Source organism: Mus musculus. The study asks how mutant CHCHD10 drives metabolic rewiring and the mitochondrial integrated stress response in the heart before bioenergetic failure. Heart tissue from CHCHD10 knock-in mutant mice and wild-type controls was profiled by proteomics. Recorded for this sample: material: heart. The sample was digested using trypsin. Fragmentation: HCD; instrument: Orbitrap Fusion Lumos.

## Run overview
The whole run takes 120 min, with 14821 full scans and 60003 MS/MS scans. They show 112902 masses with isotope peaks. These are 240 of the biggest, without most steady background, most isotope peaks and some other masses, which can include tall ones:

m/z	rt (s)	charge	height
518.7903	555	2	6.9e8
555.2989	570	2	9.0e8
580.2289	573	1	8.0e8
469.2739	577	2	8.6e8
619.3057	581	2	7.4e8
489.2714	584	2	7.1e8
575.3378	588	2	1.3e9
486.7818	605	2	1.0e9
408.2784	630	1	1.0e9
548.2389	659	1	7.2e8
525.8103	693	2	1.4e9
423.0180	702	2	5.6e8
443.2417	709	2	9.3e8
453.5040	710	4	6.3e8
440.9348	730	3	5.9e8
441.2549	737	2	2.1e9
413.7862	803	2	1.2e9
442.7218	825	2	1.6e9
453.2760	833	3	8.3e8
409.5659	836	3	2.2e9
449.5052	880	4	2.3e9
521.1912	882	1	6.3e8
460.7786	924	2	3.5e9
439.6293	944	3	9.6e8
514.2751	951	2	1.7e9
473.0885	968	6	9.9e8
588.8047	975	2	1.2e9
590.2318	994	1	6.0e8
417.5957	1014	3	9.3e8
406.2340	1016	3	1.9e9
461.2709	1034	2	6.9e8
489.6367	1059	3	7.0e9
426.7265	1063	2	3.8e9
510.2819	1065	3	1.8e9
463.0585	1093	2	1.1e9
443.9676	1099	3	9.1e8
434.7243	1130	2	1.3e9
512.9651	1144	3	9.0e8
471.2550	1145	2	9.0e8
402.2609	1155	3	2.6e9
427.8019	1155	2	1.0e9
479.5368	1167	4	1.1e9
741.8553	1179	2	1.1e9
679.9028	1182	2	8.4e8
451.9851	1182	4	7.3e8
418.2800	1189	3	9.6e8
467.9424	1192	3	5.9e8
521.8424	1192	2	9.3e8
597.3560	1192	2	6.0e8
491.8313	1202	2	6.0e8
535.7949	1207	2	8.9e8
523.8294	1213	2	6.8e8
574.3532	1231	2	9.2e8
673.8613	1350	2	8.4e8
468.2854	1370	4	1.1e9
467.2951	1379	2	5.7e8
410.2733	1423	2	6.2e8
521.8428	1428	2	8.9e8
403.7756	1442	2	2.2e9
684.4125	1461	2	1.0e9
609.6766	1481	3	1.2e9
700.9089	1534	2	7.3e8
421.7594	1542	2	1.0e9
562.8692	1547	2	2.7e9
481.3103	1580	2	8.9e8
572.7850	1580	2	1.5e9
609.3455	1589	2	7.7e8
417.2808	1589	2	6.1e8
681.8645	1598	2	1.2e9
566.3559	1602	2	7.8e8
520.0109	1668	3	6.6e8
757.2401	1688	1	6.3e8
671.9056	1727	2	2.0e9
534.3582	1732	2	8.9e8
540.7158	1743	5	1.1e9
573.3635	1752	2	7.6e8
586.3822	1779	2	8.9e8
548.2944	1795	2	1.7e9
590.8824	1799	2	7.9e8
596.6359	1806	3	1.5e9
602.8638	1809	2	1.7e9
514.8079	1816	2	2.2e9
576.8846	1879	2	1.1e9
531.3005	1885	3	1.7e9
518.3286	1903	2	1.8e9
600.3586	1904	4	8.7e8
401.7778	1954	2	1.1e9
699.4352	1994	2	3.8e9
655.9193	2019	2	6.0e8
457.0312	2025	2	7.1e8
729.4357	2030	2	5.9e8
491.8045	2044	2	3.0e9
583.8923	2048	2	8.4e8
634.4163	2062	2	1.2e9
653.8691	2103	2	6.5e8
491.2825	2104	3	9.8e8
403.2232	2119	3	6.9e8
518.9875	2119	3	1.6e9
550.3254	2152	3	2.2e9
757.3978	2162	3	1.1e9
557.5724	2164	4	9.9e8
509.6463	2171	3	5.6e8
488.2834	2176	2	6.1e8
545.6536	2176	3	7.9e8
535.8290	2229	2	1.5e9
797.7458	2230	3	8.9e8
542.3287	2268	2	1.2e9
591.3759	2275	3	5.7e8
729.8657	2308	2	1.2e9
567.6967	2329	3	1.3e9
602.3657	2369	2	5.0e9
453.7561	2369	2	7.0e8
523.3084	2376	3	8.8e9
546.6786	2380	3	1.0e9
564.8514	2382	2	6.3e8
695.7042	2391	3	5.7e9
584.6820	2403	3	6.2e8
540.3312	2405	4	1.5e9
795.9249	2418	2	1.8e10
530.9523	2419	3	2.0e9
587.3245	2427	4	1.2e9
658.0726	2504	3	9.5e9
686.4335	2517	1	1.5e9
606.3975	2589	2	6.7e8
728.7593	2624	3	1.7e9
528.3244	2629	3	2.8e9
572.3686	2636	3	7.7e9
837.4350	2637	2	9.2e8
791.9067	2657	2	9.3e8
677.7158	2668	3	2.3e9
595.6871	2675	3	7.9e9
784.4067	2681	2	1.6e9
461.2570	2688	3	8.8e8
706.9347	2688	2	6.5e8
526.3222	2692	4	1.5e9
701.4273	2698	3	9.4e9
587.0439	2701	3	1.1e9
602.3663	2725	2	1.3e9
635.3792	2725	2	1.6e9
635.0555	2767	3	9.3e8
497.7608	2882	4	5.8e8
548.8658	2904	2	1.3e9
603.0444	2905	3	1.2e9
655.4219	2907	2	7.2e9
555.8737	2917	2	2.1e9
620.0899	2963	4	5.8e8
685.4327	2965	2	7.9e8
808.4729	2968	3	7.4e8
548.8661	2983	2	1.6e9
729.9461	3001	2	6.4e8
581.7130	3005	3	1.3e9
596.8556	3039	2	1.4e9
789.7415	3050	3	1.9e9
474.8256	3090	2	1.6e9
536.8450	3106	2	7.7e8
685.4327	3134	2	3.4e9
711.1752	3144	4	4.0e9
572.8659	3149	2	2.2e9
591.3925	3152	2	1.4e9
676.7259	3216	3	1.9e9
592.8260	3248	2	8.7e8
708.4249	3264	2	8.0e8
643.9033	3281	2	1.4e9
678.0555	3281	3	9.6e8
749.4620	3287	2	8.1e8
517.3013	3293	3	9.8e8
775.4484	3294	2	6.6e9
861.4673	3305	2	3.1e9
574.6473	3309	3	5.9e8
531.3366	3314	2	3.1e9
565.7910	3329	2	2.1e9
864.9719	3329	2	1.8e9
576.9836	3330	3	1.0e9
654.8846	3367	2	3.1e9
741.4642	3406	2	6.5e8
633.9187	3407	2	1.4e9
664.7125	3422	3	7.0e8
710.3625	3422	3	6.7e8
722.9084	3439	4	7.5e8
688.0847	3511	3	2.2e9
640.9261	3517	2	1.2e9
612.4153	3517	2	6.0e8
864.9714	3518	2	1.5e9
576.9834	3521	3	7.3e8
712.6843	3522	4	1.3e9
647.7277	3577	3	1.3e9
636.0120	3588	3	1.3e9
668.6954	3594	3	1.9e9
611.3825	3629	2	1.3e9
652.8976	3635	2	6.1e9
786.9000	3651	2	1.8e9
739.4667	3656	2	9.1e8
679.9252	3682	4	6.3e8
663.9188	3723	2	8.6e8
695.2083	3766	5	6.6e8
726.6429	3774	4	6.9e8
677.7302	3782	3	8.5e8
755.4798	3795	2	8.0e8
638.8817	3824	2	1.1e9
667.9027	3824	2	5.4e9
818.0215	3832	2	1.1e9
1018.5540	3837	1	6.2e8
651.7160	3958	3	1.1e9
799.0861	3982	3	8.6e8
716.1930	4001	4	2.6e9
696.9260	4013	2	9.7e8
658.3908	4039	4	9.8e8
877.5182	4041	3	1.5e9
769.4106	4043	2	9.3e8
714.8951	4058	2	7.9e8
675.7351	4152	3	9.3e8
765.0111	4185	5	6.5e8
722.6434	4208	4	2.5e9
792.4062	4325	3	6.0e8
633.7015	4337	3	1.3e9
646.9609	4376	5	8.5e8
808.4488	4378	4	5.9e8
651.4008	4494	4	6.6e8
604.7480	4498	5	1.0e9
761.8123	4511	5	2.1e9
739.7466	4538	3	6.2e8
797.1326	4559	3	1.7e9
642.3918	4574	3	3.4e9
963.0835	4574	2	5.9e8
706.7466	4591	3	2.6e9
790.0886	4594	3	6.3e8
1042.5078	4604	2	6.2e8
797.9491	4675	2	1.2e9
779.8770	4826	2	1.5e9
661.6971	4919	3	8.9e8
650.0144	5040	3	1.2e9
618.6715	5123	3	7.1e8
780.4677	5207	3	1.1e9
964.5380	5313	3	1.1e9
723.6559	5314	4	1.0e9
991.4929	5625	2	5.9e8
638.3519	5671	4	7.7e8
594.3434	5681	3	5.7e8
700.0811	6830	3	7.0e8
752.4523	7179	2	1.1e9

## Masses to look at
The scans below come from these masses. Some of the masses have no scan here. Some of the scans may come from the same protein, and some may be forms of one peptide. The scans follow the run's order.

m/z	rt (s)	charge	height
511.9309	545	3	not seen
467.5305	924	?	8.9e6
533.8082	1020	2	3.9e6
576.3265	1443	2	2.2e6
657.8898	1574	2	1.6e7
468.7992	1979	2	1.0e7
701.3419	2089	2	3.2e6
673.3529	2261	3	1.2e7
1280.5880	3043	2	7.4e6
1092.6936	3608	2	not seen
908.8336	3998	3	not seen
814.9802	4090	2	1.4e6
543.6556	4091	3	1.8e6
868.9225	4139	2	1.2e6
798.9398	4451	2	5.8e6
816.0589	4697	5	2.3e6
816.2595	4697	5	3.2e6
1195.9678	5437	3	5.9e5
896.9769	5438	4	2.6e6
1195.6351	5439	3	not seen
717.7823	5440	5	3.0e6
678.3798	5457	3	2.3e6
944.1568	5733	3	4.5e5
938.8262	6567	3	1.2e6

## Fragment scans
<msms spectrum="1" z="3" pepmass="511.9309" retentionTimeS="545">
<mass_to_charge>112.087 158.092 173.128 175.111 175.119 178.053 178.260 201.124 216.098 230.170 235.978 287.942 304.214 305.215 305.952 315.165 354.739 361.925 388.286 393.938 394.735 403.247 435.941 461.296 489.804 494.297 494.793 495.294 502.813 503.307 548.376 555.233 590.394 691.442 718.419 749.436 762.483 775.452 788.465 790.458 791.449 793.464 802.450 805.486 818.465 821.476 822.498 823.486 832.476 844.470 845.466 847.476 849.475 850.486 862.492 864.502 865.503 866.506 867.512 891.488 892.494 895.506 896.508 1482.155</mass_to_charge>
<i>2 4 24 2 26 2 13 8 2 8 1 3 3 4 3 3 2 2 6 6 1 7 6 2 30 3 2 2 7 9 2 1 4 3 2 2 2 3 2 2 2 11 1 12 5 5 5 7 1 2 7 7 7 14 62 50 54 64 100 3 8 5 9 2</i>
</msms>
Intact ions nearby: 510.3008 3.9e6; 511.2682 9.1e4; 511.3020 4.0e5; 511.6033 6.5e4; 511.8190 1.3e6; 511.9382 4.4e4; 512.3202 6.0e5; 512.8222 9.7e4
Peak labels: -
Match: no confident match

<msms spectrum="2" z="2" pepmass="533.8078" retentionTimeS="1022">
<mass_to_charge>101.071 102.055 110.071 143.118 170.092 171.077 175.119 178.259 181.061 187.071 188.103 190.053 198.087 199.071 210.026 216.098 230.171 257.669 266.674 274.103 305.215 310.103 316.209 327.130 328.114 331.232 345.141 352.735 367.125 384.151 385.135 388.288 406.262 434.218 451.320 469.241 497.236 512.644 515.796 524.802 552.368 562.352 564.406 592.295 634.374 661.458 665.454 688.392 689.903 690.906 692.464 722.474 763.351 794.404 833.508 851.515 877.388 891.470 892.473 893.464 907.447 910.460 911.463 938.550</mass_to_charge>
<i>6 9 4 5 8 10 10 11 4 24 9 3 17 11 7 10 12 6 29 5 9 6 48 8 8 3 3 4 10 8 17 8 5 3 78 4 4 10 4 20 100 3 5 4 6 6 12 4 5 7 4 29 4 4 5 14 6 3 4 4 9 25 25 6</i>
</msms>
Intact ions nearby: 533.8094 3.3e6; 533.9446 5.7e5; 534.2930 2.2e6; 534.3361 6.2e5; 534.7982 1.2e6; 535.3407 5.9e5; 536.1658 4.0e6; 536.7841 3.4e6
Peak labels: {"451.32": "y1", "552.37": "y2", "665.45": "y3", "722.47": "y4", "851.52": "y5", "938.55": "y6", "216.10": "b2", "345.14": "b3", "352.74": "y4-18^2+", "833.51": "y5-18", "198.09": "b2-18", "199.07": "b2-17", "327.13": "b3-18", "328.11": "b3-17", "384.15": "b4-18", "385.14": "b4-17", "497.24": "b5-18", "101.07": "a1", "188.10": "a2", "524.80": "precursor-18^2+", "187.07": "internal EG", "274.10": "internal SEG", "102.06": "imm(E)", "305.22": "cleaved tag"}
Match: QSEGLTK(+304.21)
Confidence: 99%
Other contenders: none in contention

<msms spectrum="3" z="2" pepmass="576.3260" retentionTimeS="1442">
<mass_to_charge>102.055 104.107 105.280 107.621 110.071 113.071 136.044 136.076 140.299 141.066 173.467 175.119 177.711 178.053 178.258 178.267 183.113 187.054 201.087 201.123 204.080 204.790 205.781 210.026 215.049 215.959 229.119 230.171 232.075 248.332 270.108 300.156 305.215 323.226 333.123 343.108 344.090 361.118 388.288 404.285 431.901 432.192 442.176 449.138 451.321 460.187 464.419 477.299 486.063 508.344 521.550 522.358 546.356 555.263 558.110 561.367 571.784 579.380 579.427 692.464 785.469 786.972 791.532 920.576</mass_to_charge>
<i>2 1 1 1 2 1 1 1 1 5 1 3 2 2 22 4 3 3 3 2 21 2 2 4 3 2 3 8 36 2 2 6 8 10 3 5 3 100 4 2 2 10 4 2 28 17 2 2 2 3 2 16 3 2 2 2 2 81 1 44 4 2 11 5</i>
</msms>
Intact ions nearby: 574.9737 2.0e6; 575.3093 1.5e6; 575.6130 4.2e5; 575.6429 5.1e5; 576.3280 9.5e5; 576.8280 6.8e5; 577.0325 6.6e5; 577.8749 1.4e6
Peak labels: {"451.32": "y1", "522.36": "y2", "579.38": "y3", "692.46": "y4", "791.53": "y5", "920.58": "y6", "232.08": "b2", "361.12": "b3", "460.19": "b4", "561.37": "y3-18", "343.11": "b3-18", "442.18": "b4-18", "555.26": "b5-18", "204.08": "a2", "333.12": "a3", "432.19": "a4", "201.09": "internal AE", "201.12": "internal EV-28", "229.12": "internal EV", "300.16": "internal AEV", "102.06": "imm(E)", "305.22": "cleaved tag"}
Match: C(+57.02)AEVIGAK(+304.21)
Confidence: 99%
Other contenders: none in contention

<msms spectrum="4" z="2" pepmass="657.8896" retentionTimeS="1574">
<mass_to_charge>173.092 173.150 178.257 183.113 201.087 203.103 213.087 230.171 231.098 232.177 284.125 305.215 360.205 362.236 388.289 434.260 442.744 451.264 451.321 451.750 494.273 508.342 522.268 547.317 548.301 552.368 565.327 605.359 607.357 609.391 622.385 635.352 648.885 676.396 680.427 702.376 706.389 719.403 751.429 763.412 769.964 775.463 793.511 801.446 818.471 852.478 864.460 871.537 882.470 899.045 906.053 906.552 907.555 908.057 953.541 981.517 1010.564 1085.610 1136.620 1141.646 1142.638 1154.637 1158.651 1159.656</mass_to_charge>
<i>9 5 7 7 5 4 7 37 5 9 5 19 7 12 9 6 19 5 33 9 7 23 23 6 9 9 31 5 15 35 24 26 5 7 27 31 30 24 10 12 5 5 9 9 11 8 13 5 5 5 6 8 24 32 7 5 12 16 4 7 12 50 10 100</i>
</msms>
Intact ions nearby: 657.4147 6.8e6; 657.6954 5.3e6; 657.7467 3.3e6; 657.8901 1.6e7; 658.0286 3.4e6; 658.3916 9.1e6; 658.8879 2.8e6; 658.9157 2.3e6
Peak labels: {"451.32": "y1", "552.37": "y2", "609.39": "y3", "680.43": "y4", "793.51": "y5", "953.54": "y6", "362.24": "b1", "522.27": "b2", "635.35": "b3", "706.39": "b4", "763.41": "b5", "864.46": "b6", "494.27": "a2", "607.36": "a3", "648.89": "precursor-18^2+", "305.22": "cleaved tag"}
Match: (+304.21)-GC(+57.02)IAGTK(+304.21)
Confidence: 99%
Other contenders: none in contention

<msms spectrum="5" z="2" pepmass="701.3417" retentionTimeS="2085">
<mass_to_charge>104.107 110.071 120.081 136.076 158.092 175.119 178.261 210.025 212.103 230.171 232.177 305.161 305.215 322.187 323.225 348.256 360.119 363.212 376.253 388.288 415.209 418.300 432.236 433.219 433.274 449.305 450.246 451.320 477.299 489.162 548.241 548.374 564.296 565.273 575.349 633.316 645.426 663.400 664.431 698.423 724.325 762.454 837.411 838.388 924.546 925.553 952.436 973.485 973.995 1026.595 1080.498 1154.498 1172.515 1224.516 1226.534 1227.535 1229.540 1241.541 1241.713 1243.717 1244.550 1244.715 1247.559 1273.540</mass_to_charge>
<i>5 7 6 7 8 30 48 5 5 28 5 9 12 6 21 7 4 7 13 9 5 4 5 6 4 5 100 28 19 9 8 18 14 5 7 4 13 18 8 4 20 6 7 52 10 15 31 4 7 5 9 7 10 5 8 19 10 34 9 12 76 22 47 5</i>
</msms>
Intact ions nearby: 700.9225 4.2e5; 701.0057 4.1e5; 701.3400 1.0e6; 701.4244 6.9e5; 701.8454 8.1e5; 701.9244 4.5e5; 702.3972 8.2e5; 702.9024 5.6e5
Peak labels: {"175.12": "y1", "322.19": "y2", "450.25": "y3", "565.27": "y4", "838.39": "y6", "564.30": "b3", "724.33": "b4", "837.41": "b5", "952.44": "b6", "1080.50": "b7", "158.09": "y1-17", "305.16": "y2-17", "432.24": "y3-18", "433.22": "y3-17", "120.08": "imm(F)", "305.22": "cleaved tag"}
Match: (+304.21)-GSDC(+57.02)IDQFR
Confidence: 99%
Other contenders: none in contention

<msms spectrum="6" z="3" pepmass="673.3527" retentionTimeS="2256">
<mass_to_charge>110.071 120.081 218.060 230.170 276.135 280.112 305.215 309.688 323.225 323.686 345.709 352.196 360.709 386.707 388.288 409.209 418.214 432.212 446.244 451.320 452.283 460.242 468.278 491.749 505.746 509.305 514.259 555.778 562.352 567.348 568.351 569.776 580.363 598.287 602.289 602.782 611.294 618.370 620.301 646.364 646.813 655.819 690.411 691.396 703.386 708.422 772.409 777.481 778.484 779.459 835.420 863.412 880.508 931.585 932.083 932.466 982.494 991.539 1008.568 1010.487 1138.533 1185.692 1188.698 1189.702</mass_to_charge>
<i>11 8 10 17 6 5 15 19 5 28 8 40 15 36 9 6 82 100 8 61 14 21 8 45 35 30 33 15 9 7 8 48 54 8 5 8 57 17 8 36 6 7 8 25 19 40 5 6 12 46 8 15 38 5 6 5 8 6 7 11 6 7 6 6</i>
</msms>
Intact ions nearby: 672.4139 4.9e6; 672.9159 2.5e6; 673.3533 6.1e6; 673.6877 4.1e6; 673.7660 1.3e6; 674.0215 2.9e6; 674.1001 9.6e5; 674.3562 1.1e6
Peak labels: {"451.32": "y1", "580.36": "y2", "708.42": "y3", "779.46": "y4", "880.51": "y5", "1008.57": "y6", "452.28": "b1", "509.31": "b2", "646.36": "b3", "323.69": "b3^2+", "703.39": "b4", "352.20": "b4^2+", "863.41": "b5", "432.21": "b5^2+", "1010.49": "b6", "505.75": "b6^2+", "569.78": "b7^2+", "620.30": "b8^2+", "655.82": "b9^2+", "562.35": "y2-18", "690.41": "y3-18", "691.40": "y3-17", "345.71": "y3-18^2+", "991.54": "y6-17", "611.29": "b8-18^2+", "646.81": "b9-18^2+", "618.37": "a3", "835.42": "a5", "982.49": "a6", "218.06": "internal GC(+57.02)", "276.14": "internal FQ", "110.07": "imm(H)", "120.08": "imm(F)", "305.22": "cleaved tag"}
Match: (+304.21)-FGHGC(+57.02)FQTAQEK(+304.21)
Confidence: 99%
Other contenders: none in contention

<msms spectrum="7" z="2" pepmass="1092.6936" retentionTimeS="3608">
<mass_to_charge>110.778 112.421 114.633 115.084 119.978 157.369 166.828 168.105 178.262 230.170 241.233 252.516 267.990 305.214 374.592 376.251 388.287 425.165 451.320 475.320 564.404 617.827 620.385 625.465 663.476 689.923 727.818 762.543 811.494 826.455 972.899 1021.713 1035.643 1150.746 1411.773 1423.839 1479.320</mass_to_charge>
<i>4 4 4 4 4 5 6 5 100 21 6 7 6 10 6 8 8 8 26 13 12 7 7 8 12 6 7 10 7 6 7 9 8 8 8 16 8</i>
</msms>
Peak labels: {"451.32": "y1", "564.40": "y2", "663.48": "y3", "762.54": "y4", "1035.64": "y7", "376.25": "b1", "475.32": "b2", "305.21": "cleaved tag"}
Match: (+304.21)-AVLK(+304.21)EGTDVVIK(+304.21)
Confidence: 99%
Other contenders: none in contention

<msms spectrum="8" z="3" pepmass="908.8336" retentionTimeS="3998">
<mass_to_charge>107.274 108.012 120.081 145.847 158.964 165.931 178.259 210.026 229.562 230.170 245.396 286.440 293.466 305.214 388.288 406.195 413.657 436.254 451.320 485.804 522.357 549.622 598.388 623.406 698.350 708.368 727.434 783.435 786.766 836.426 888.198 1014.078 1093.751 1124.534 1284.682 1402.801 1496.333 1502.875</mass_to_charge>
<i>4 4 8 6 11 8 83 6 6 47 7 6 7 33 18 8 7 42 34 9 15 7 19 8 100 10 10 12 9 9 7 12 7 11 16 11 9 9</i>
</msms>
Peak labels: {"451.32": "y1", "598.39": "y2", "727.43": "y3", "1014.08": "y13^2+", "436.25": "b1", "698.35": "b3", "1124.53": "b8", "120.08": "imm(F)", "305.21": "cleaved tag"}
Match: (+304.21)-MFDPSGQGVVNK(+304.21)EEFK(+304.21)
Confidence: 90%
Other contenders: none in contention

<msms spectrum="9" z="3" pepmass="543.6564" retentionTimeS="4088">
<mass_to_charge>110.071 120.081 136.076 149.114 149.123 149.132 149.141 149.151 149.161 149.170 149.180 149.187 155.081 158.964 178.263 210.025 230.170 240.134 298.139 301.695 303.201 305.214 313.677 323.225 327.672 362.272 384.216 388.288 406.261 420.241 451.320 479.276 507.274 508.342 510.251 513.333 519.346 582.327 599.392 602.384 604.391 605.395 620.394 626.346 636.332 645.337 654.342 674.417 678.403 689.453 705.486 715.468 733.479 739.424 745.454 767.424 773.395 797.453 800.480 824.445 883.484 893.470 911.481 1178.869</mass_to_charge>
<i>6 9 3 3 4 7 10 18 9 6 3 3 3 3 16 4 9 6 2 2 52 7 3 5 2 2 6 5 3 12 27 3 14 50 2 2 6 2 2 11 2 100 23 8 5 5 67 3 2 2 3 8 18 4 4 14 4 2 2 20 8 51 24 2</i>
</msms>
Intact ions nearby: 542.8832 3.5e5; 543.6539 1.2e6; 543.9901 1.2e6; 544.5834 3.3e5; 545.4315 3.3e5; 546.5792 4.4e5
Peak labels: {"451.32": "y1", "508.34": "y2", "605.40": "y3", "303.20": "y3^2+", "420.24": "b1", "507.27": "b2", "654.34": "b3", "767.42": "b4", "824.45": "b5", "911.48": "b6", "636.33": "b3-18", "893.47": "b6-18", "479.28": "a2", "626.35": "a3", "883.48": "a6", "155.08": "internal PG", "120.08": "imm(F)", "305.21": "cleaved tag"}
Match: (+304.21)-DSFLGSIPGK(+304.21)
Confidence: 99%
Other contenders: none in contention

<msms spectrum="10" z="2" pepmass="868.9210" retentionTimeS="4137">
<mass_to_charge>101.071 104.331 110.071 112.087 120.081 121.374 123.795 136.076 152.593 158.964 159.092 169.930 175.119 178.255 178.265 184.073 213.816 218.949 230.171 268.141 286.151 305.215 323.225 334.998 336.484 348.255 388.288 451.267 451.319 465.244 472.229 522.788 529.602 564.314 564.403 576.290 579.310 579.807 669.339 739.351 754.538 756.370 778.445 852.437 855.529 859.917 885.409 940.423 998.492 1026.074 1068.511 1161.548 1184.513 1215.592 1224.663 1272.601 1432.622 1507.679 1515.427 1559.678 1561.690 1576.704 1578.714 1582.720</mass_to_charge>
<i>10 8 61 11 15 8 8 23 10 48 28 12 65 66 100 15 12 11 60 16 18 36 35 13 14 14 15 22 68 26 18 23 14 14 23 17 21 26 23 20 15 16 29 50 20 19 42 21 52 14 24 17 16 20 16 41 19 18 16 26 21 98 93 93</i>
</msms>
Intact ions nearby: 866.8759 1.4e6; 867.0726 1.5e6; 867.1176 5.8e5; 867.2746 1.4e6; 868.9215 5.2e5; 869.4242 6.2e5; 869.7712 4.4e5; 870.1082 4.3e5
Peak labels: {"175.12": "y1", "576.29": "y4", "739.35": "y5", "852.44": "y6", "1068.51": "y8", "1215.59": "y9", "1272.60": "y10", "465.24": "b1", "669.34": "b3", "756.37": "b4", "885.41": "b5", "998.49": "b6", "1161.55": "b7", "286.15": "y2-17", "472.23": "y3-17", "859.92": "precursor-18^2+", "101.07": "imm(Q)", "112.09": "imm(R-17)", "120.08": "imm(F)", "136.08": "imm(Y)", "159.09": "imm(W)", "305.22": "cleaved tag"}
Match: (+304.21)-C(+57.02)GFSELYSWQR
Confidence: 99%
Other contenders: none in contention

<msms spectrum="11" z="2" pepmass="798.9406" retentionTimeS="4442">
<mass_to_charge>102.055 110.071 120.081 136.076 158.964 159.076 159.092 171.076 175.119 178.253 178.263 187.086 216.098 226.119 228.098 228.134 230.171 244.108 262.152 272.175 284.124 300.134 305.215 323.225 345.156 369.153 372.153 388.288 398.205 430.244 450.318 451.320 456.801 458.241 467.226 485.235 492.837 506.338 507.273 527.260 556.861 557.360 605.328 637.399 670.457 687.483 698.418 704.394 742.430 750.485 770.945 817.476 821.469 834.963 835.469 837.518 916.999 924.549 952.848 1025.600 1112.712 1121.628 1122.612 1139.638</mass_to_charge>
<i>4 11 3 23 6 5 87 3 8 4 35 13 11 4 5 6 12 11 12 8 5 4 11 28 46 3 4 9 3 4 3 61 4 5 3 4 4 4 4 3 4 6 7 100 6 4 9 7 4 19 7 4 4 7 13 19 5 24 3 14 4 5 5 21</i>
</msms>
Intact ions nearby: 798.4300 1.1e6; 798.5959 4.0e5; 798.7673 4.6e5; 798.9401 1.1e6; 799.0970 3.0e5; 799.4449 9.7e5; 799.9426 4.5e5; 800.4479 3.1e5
Peak labels: {"451.32": "y1", "637.40": "y2", "750.49": "y3", "837.52": "y4", "924.55": "y5", "1025.60": "y6", "1139.64": "y7", "159.08": "b2", "345.16": "b3", "458.24": "b4", "1121.63": "y7-18", "1122.61": "y7-17", "430.24": "a4", "216.10": "internal NT", "228.13": "internal IN", "244.11": "internal GW", "159.09": "imm(W)", "305.22": "cleaved tag"}
Match: TGWINTSSIWK(+304.21)
Confidence: 99%
Other contenders: none in contention

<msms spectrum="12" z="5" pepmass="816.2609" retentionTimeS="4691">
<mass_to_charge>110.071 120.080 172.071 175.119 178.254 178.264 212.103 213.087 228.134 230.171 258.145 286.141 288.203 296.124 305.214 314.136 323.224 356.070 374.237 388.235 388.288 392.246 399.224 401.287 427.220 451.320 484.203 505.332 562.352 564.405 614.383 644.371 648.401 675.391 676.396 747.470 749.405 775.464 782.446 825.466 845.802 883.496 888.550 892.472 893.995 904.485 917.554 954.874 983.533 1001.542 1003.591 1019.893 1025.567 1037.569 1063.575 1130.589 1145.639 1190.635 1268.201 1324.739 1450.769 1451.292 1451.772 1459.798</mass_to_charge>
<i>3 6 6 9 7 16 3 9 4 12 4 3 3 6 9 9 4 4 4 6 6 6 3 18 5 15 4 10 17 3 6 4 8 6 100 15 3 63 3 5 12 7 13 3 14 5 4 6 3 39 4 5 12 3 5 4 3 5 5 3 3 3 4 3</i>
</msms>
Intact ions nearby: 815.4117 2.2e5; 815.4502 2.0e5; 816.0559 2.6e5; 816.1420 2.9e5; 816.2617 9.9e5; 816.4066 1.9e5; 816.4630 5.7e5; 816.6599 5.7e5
Peak labels: {"175.12": "y1", "288.20": "y2", "401.29": "y3", "644.37": "y6", "904.49": "y8", "1001.54": "y9", "1130.59": "y10", "825.47": "y12^2+", "894.00": "y13^2+", "1268.20": "y18^2+", "845.80": "y18^3+", "1324.74": "y19^2+", "883.50": "y19^3+", "954.87": "y21^3+", "1025.57": "y23^3+", "1063.58": "y24^3+", "392.25": "b1", "505.33": "b2", "562.35": "b3", "676.40": "b4", "775.46": "b5", "888.55": "b6", "1145.64": "b17^2+", "983.53": "y9-18", "648.40": "a4", "747.47": "a5", "172.07": "internal GN", "212.10": "internal NP", "213.09": "internal PD", "228.13": "internal IN", "258.15": "internal ISG", "296.12": "internal PDT-18", "314.14": "internal PDT", "427.22": "internal PDTI", "110.07": "imm(H)", "305.21": "cleaved tag"}
Match: (+304.21)-SLGNVINPDTIISGGK(+304.21)DHSK(+304.21)EPPYGADILR as its M+1 isotope
Confidence: 95%
Other contenders: none in contention

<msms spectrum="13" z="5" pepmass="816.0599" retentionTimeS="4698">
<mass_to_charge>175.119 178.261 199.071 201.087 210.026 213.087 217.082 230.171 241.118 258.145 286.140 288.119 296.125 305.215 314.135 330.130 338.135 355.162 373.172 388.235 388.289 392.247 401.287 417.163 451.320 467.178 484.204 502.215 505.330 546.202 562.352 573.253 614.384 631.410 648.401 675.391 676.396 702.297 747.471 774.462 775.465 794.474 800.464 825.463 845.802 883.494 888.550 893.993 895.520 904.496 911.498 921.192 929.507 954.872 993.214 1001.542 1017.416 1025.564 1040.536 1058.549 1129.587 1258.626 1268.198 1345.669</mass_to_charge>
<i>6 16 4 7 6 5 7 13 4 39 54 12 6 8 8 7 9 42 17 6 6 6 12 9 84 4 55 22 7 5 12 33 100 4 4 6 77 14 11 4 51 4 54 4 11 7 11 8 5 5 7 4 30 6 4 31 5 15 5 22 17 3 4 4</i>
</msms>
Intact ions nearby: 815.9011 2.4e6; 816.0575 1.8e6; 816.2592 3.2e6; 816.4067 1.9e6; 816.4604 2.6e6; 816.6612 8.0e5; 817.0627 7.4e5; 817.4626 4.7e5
Peak labels: {"175.12": "y1", "401.29": "y3", "904.50": "y8", "1001.54": "y9", "825.46": "y12^2+", "893.99": "y13^2+", "1268.20": "y18^2+", "845.80": "y18^3+", "883.49": "y19^3+", "921.19": "y20^3+", "954.87": "y21^3+", "993.21": "y22^3+", "1025.56": "y23^3+", "392.25": "b1", "505.33": "b2", "562.35": "b3", "676.40": "b4", "775.47": "b5", "888.55": "b6", "648.40": "a4", "747.47": "a5", "258.15": "internal ISG", "296.13": "internal PDT-18", "314.14": "internal PDT", "305.22": "cleaved tag"}
Match: (+304.21)-SLGNVINPDTIISGGK(+304.21)DHSK(+304.21)EPPYGADILR
Confidence: 99%
Other contenders: none in contention

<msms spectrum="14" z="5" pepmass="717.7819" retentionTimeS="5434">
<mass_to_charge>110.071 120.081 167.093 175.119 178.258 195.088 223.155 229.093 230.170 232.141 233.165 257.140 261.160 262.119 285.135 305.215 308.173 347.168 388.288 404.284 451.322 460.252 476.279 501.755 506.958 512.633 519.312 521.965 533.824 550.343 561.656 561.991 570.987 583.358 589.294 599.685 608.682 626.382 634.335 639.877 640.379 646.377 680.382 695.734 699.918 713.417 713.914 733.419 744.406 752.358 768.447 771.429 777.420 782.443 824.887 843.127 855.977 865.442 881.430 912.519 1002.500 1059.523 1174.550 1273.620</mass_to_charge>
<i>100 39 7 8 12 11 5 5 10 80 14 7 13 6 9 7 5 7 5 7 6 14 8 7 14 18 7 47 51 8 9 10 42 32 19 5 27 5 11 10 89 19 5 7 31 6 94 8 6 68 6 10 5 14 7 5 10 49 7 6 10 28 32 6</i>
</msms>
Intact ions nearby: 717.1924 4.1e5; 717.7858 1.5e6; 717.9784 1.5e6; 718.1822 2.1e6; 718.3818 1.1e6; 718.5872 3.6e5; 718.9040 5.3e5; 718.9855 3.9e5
Peak labels: {"175.12": "y1", "232.14": "y2", "347.17": "y3", "460.25": "y4", "589.29": "y5", "752.36": "y6", "865.44": "y7", "1002.50": "y8", "501.76": "y8^2+", "1059.52": "y9", "1174.55": "y10", "1273.62": "y11", "824.89": "y14^2+", "881.43": "y15^2+", "404.28": "b1", "519.31": "b2", "634.34": "b3", "533.82": "b4^2+", "583.36": "b5^2+", "640.38": "b6^2+", "713.91": "b7^2+", "782.44": "b8^2+", "521.97": "b8^3+", "855.98": "b9^2+", "570.99": "b9^3+", "912.52": "b10^2+", "608.68": "b10^3+", "646.38": "b11^3+", "733.42": "b13^3+", "771.43": "b14^3+", "167.09": "internal GH-28", "195.09": "internal GH", "229.09": "internal NN", "233.17": "internal FI-28", "257.14": "internal FH-28", "261.16": "internal FI", "262.12": "internal NF", "285.14": "internal FH", "308.17": "internal GHL", "110.07": "imm(H)", "120.08": "imm(F)", "305.22": "cleaved tag"}
Match: (+304.21)-VDDK(+304.21)VNFHFILFNNVDGHLYELDGR
Confidence: 99%
Other contenders: none in contention

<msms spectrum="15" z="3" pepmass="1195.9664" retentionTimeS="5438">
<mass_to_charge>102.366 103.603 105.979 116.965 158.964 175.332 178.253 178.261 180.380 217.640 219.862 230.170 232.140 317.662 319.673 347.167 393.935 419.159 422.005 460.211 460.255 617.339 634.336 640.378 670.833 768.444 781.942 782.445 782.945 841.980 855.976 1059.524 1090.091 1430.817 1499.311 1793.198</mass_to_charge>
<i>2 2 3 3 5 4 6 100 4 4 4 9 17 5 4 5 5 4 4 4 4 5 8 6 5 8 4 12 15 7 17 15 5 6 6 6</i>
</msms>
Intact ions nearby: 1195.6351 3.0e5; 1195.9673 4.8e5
Peak labels: {"232.14": "y2", "347.17": "y3", "460.26": "y4", "1059.52": "y9", "634.34": "b3", "640.38": "b6^2+", "782.45": "b8^2+", "855.98": "b9^2+", "782.95": "b8^2+ isotope"}
Match: (+304.21)-VDDK(+304.21)VNFHFILFNNVDGHLYELDGR as its M+1 isotope
Confidence: 80%
Other contenders: none of these (20%)

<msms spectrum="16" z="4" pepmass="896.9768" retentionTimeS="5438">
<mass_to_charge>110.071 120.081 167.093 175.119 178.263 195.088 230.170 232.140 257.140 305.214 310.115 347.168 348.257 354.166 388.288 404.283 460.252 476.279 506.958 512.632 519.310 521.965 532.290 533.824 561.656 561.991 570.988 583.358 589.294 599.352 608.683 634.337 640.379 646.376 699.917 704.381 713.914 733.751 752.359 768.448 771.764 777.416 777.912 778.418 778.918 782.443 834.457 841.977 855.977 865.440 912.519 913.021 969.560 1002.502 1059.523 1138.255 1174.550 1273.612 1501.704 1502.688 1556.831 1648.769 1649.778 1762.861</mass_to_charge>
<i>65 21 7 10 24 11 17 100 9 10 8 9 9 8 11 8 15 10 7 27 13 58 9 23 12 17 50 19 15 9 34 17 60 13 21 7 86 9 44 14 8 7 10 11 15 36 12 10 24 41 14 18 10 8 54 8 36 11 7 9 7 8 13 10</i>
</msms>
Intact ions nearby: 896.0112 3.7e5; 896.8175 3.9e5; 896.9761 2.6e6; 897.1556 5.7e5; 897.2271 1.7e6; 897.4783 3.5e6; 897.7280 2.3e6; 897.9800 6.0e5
Same neutral mass as scan 14, at another charge and at about the same time. Recurring here: scan 14's y4, y5, y6, y7, y8, y9, y10 and y11.
Peak labels: {"175.12": "y1", "232.14": "y2", "347.17": "y3", "460.25": "y4", "589.29": "y5", "752.36": "y6", "865.44": "y7", "1002.50": "y8", "1059.52": "y9", "1174.55": "y10", "1273.61": "y11", "1501.70": "y13", "1648.77": "y14", "404.28": "b1", "519.31": "b2", "634.34": "b3", "533.82": "b4^2+", "583.36": "b5^2+", "640.38": "b6^2+", "713.91": "b7^2+", "782.44": "b8^2+", "521.97": "b8^3+", "855.98": "b9^2+", "570.99": "b9^3+", "912.52": "b10^2+", "608.68": "b10^3+", "646.38": "b11^3+", "167.09": "internal GH-28", "195.09": "internal GH", "310.12": "internal DGH", "110.07": "imm(H)", "120.08": "imm(F)", "305.21": "cleaved tag", "913.02": "b10^2+ isotope", "1649.78": "y14 isotope"}
Match: (+304.21)-VDDK(+304.21)VNFHFILFNNVDGHLYELDGR
Confidence: 99%
Other contenders: none in contention

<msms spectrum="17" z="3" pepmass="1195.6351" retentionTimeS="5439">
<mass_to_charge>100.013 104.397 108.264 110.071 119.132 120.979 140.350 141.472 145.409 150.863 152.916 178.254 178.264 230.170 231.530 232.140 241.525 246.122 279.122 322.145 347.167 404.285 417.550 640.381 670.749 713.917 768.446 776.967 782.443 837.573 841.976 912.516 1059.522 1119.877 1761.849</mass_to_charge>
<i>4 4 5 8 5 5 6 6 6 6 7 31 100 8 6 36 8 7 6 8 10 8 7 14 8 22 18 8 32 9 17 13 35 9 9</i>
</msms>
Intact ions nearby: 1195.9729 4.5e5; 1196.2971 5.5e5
The same neutral mass as scan 16, in a different charge state and at about the same time. Shared peaks include that scan's b1, b6^2+, b7^2+, b8^2+, b10^2+, y2, y3 and y9.
Peak labels: {"232.14": "y2", "347.17": "y3", "1059.52": "y9", "1761.85": "y15", "404.29": "b1", "640.38": "b6^2+", "713.92": "b7^2+", "782.44": "b8^2+", "912.52": "b10^2+", "110.07": "imm(H)"}
Match: (+304.21)-VDDK(+304.21)VNFHFILFNNVDGHLYELDGR
Confidence: 90%
Other contenders: none in contention

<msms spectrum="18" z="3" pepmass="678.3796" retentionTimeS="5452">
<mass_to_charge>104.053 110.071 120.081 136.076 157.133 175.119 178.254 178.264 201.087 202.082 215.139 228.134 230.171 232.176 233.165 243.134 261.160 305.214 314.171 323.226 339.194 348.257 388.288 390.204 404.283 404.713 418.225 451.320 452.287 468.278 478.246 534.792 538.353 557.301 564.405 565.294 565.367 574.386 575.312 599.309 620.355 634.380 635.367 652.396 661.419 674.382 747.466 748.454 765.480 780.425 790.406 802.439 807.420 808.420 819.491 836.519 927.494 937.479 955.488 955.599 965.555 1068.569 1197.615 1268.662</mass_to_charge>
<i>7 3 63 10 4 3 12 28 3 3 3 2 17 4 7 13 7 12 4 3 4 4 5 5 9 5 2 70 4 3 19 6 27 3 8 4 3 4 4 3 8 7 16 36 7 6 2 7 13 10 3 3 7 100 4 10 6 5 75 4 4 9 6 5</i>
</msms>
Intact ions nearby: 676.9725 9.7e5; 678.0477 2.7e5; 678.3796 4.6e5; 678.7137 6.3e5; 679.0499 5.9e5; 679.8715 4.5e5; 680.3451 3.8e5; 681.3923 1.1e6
Peak labels: {"451.32": "y1", "538.35": "y2", "652.40": "y3", "765.48": "y4", "836.52": "y5", "965.56": "y6", "404.28": "b1", "620.36": "b3", "808.42": "b5", "955.49": "b6", "1068.57": "b7", "1197.62": "b8", "1268.66": "b9", "634.38": "y3-18", "635.37": "y3-17", "747.47": "y4-18", "748.45": "y4-17", "819.49": "y5-17", "790.41": "b5-18", "937.48": "b6-18", "780.43": "a5", "927.49": "a6", "201.09": "internal EA", "202.08": "internal NS", "215.14": "internal LE-28", "228.13": "internal LN", "233.17": "internal FL-28", "243.13": "internal LE", "261.16": "internal FL", "314.17": "internal LEA", "390.20": "internal FLE", "104.05": "imm(M)", "120.08": "imm(F)", "305.21": "cleaved tag"}
Match: (+304.21)-VTDGMFLEALNSK(+304.21)
Confidence: 99%
Other contenders: none in contention

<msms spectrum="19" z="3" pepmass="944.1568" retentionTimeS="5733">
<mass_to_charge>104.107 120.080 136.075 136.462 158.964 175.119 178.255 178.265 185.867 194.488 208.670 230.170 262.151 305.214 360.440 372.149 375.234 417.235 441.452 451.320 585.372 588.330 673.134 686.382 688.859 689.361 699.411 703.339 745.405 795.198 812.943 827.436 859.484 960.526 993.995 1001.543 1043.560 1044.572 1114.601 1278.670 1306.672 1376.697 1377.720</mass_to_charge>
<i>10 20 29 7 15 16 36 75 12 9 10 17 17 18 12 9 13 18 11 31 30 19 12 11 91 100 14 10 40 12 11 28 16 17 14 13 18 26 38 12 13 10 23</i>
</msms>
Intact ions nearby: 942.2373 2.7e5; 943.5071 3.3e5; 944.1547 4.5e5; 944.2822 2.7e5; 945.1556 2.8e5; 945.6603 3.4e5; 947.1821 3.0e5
Peak labels: {"175.12": "y1", "262.15": "y2", "375.23": "y3", "585.37": "y5", "699.41": "y6", "960.53": "y8", "417.24": "b4^2+", "688.86": "b9^2+", "745.41": "b10^2+", "1043.56": "y9-64", "1114.60": "y10-64", "120.08": "imm(F)", "136.08": "imm(Y)", "305.21": "cleaved tag", "689.36": "b9^2+ isotope"}
Match: (+304.21)-RGWEVLESDLYAM(+15.99)NFNPIISR
Confidence: 90%
Other contenders: none in contention

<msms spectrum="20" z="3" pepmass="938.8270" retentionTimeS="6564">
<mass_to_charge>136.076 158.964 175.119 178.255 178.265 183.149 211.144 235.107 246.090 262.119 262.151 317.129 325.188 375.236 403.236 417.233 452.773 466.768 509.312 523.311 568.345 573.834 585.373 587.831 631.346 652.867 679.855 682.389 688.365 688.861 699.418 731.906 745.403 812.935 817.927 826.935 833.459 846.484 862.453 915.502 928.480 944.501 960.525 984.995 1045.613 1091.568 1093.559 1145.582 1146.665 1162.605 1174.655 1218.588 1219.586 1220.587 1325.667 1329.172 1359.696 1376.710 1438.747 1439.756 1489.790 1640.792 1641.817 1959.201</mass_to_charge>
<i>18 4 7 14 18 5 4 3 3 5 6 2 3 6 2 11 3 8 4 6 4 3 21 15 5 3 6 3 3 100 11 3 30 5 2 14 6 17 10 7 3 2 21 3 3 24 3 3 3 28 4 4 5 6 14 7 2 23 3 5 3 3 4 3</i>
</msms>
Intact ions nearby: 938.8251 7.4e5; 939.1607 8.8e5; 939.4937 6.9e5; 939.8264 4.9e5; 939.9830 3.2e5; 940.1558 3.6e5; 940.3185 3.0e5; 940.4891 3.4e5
Compared with scan 19, the neutral mass is about 15.99 Da lighter. The peaks in common include that scan's b9^2+, b10^2+, y1, y2, y3, y5, y6 and y8.
Peak labels: {"175.12": "y1", "262.15": "y2", "375.24": "y3", "585.37": "y5", "699.42": "y6", "846.48": "y7", "960.53": "y8", "1091.57": "y9", "1162.61": "y10", "1325.67": "y11", "1438.75": "y12", "833.46": "b4", "417.23": "b4^2+", "466.77": "b5^2+", "1045.61": "b6", "523.31": "b6^2+", "1174.66": "b7", "587.83": "b7^2+", "631.35": "b8^2+", "1376.71": "b9", "688.86": "b9^2+", "1489.79": "b10", "745.40": "b10^2+", "826.94": "b11^2+", "862.45": "b12^2+", "985.00": "b14^2+", "568.35": "y5-17", "682.39": "y6-17", "1145.58": "y10-17", "915.50": "b5-17", "1359.70": "b9-17", "679.86": "b9-18^2+", "817.93": "b11-18^2+", "1146.67": "a7", "183.15": "internal PI-28", "211.14": "internal PI", "235.11": "internal YA", "246.09": "internal MN", "262.12": "internal NF", "317.13": "internal AMN", "325.19": "internal NPI", "136.08": "imm(Y)", "1439.76": "y12 isotope"}
Match: (+304.21)-RGWEVLESDLYAMNFNPIISR
Confidence: 99%
Other contenders: none in contention

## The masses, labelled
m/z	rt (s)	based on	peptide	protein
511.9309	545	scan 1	unassigned	-
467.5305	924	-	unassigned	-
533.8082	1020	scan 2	QSEGLTK(+304.21)	Bcap31
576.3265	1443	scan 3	C(+57.02)AEVIGAK(+304.21)	Iars2
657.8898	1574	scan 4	(+304.21)-GC(+57.02)IAGTK(+304.21)	Rpl3l
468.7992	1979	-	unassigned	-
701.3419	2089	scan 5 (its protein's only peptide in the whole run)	(+304.21)-GSDC(+57.02)IDQFR	Chchd4 (rests on one peptide)
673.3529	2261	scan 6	(+304.21)-FGHGC(+57.02)FQTAQEK(+304.21)	Rpl3l
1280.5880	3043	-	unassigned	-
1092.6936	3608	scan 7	(+304.21)-AVLK(+304.21)EGTDVVIK(+304.21)	Iars2
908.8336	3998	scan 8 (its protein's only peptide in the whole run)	(+304.21)-MFDPSGQGVVNK(+304.21)EEFK(+304.21)	Myl7 (rests on one peptide)
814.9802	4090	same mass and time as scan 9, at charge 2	(+304.21)-DSFLGSIPGK(+304.21)	Iars2
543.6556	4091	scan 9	(+304.21)-DSFLGSIPGK(+304.21)	Iars2
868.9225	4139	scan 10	(+304.21)-C(+57.02)GFSELYSWQR	Iars2
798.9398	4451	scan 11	TGWINTSSIWK(+304.21)	Iars2
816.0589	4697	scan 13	(+304.21)-SLGNVINPDTIISGGK(+304.21)DHSK(+304.21)EPPYGADILR	Iars2
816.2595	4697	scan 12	(+304.21)-SLGNVINPDTIISGGK(+304.21)DHSK(+304.21)EPPYGADILR as its M+1 isotope	Iars2
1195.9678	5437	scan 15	(+304.21)-VDDK(+304.21)VNFHFILFNNVDGHLYELDGR as its M+1 isotope (uncertain)	Uchl1, if the peptide is right
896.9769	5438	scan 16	(+304.21)-VDDK(+304.21)VNFHFILFNNVDGHLYELDGR	Uchl1
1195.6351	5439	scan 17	(+304.21)-VDDK(+304.21)VNFHFILFNNVDGHLYELDGR	Uchl1
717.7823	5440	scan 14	(+304.21)-VDDK(+304.21)VNFHFILFNNVDGHLYELDGR	Uchl1
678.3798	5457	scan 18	(+304.21)-VTDGMFLEALNSK(+304.21)	Myo1d
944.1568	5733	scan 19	(+304.21)-RGWEVLESDLYAM(+15.99)NFNPIISR	Nqo1
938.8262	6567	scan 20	(+304.21)-RGWEVLESDLYAMNFNPIISR	Nqo1

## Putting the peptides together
- Scans 3, 7, 9, 10, 11, 12 and 13: 6 peptides of Isoleucine--tRNA ligase, mitochondrial (Iars2, Q8BIJ6). These scans cover residues 91-101, 434-445, 668-697, 861-871, 887-896 and 1005-1012 of its 1012 residues.
- Scans 4 and 6: 2 peptides of Large ribosomal subunit protein uL3-like (Rpl3l, E9PWZ3). These scans cover residues 335-341 and 374-385 of its 407 residues.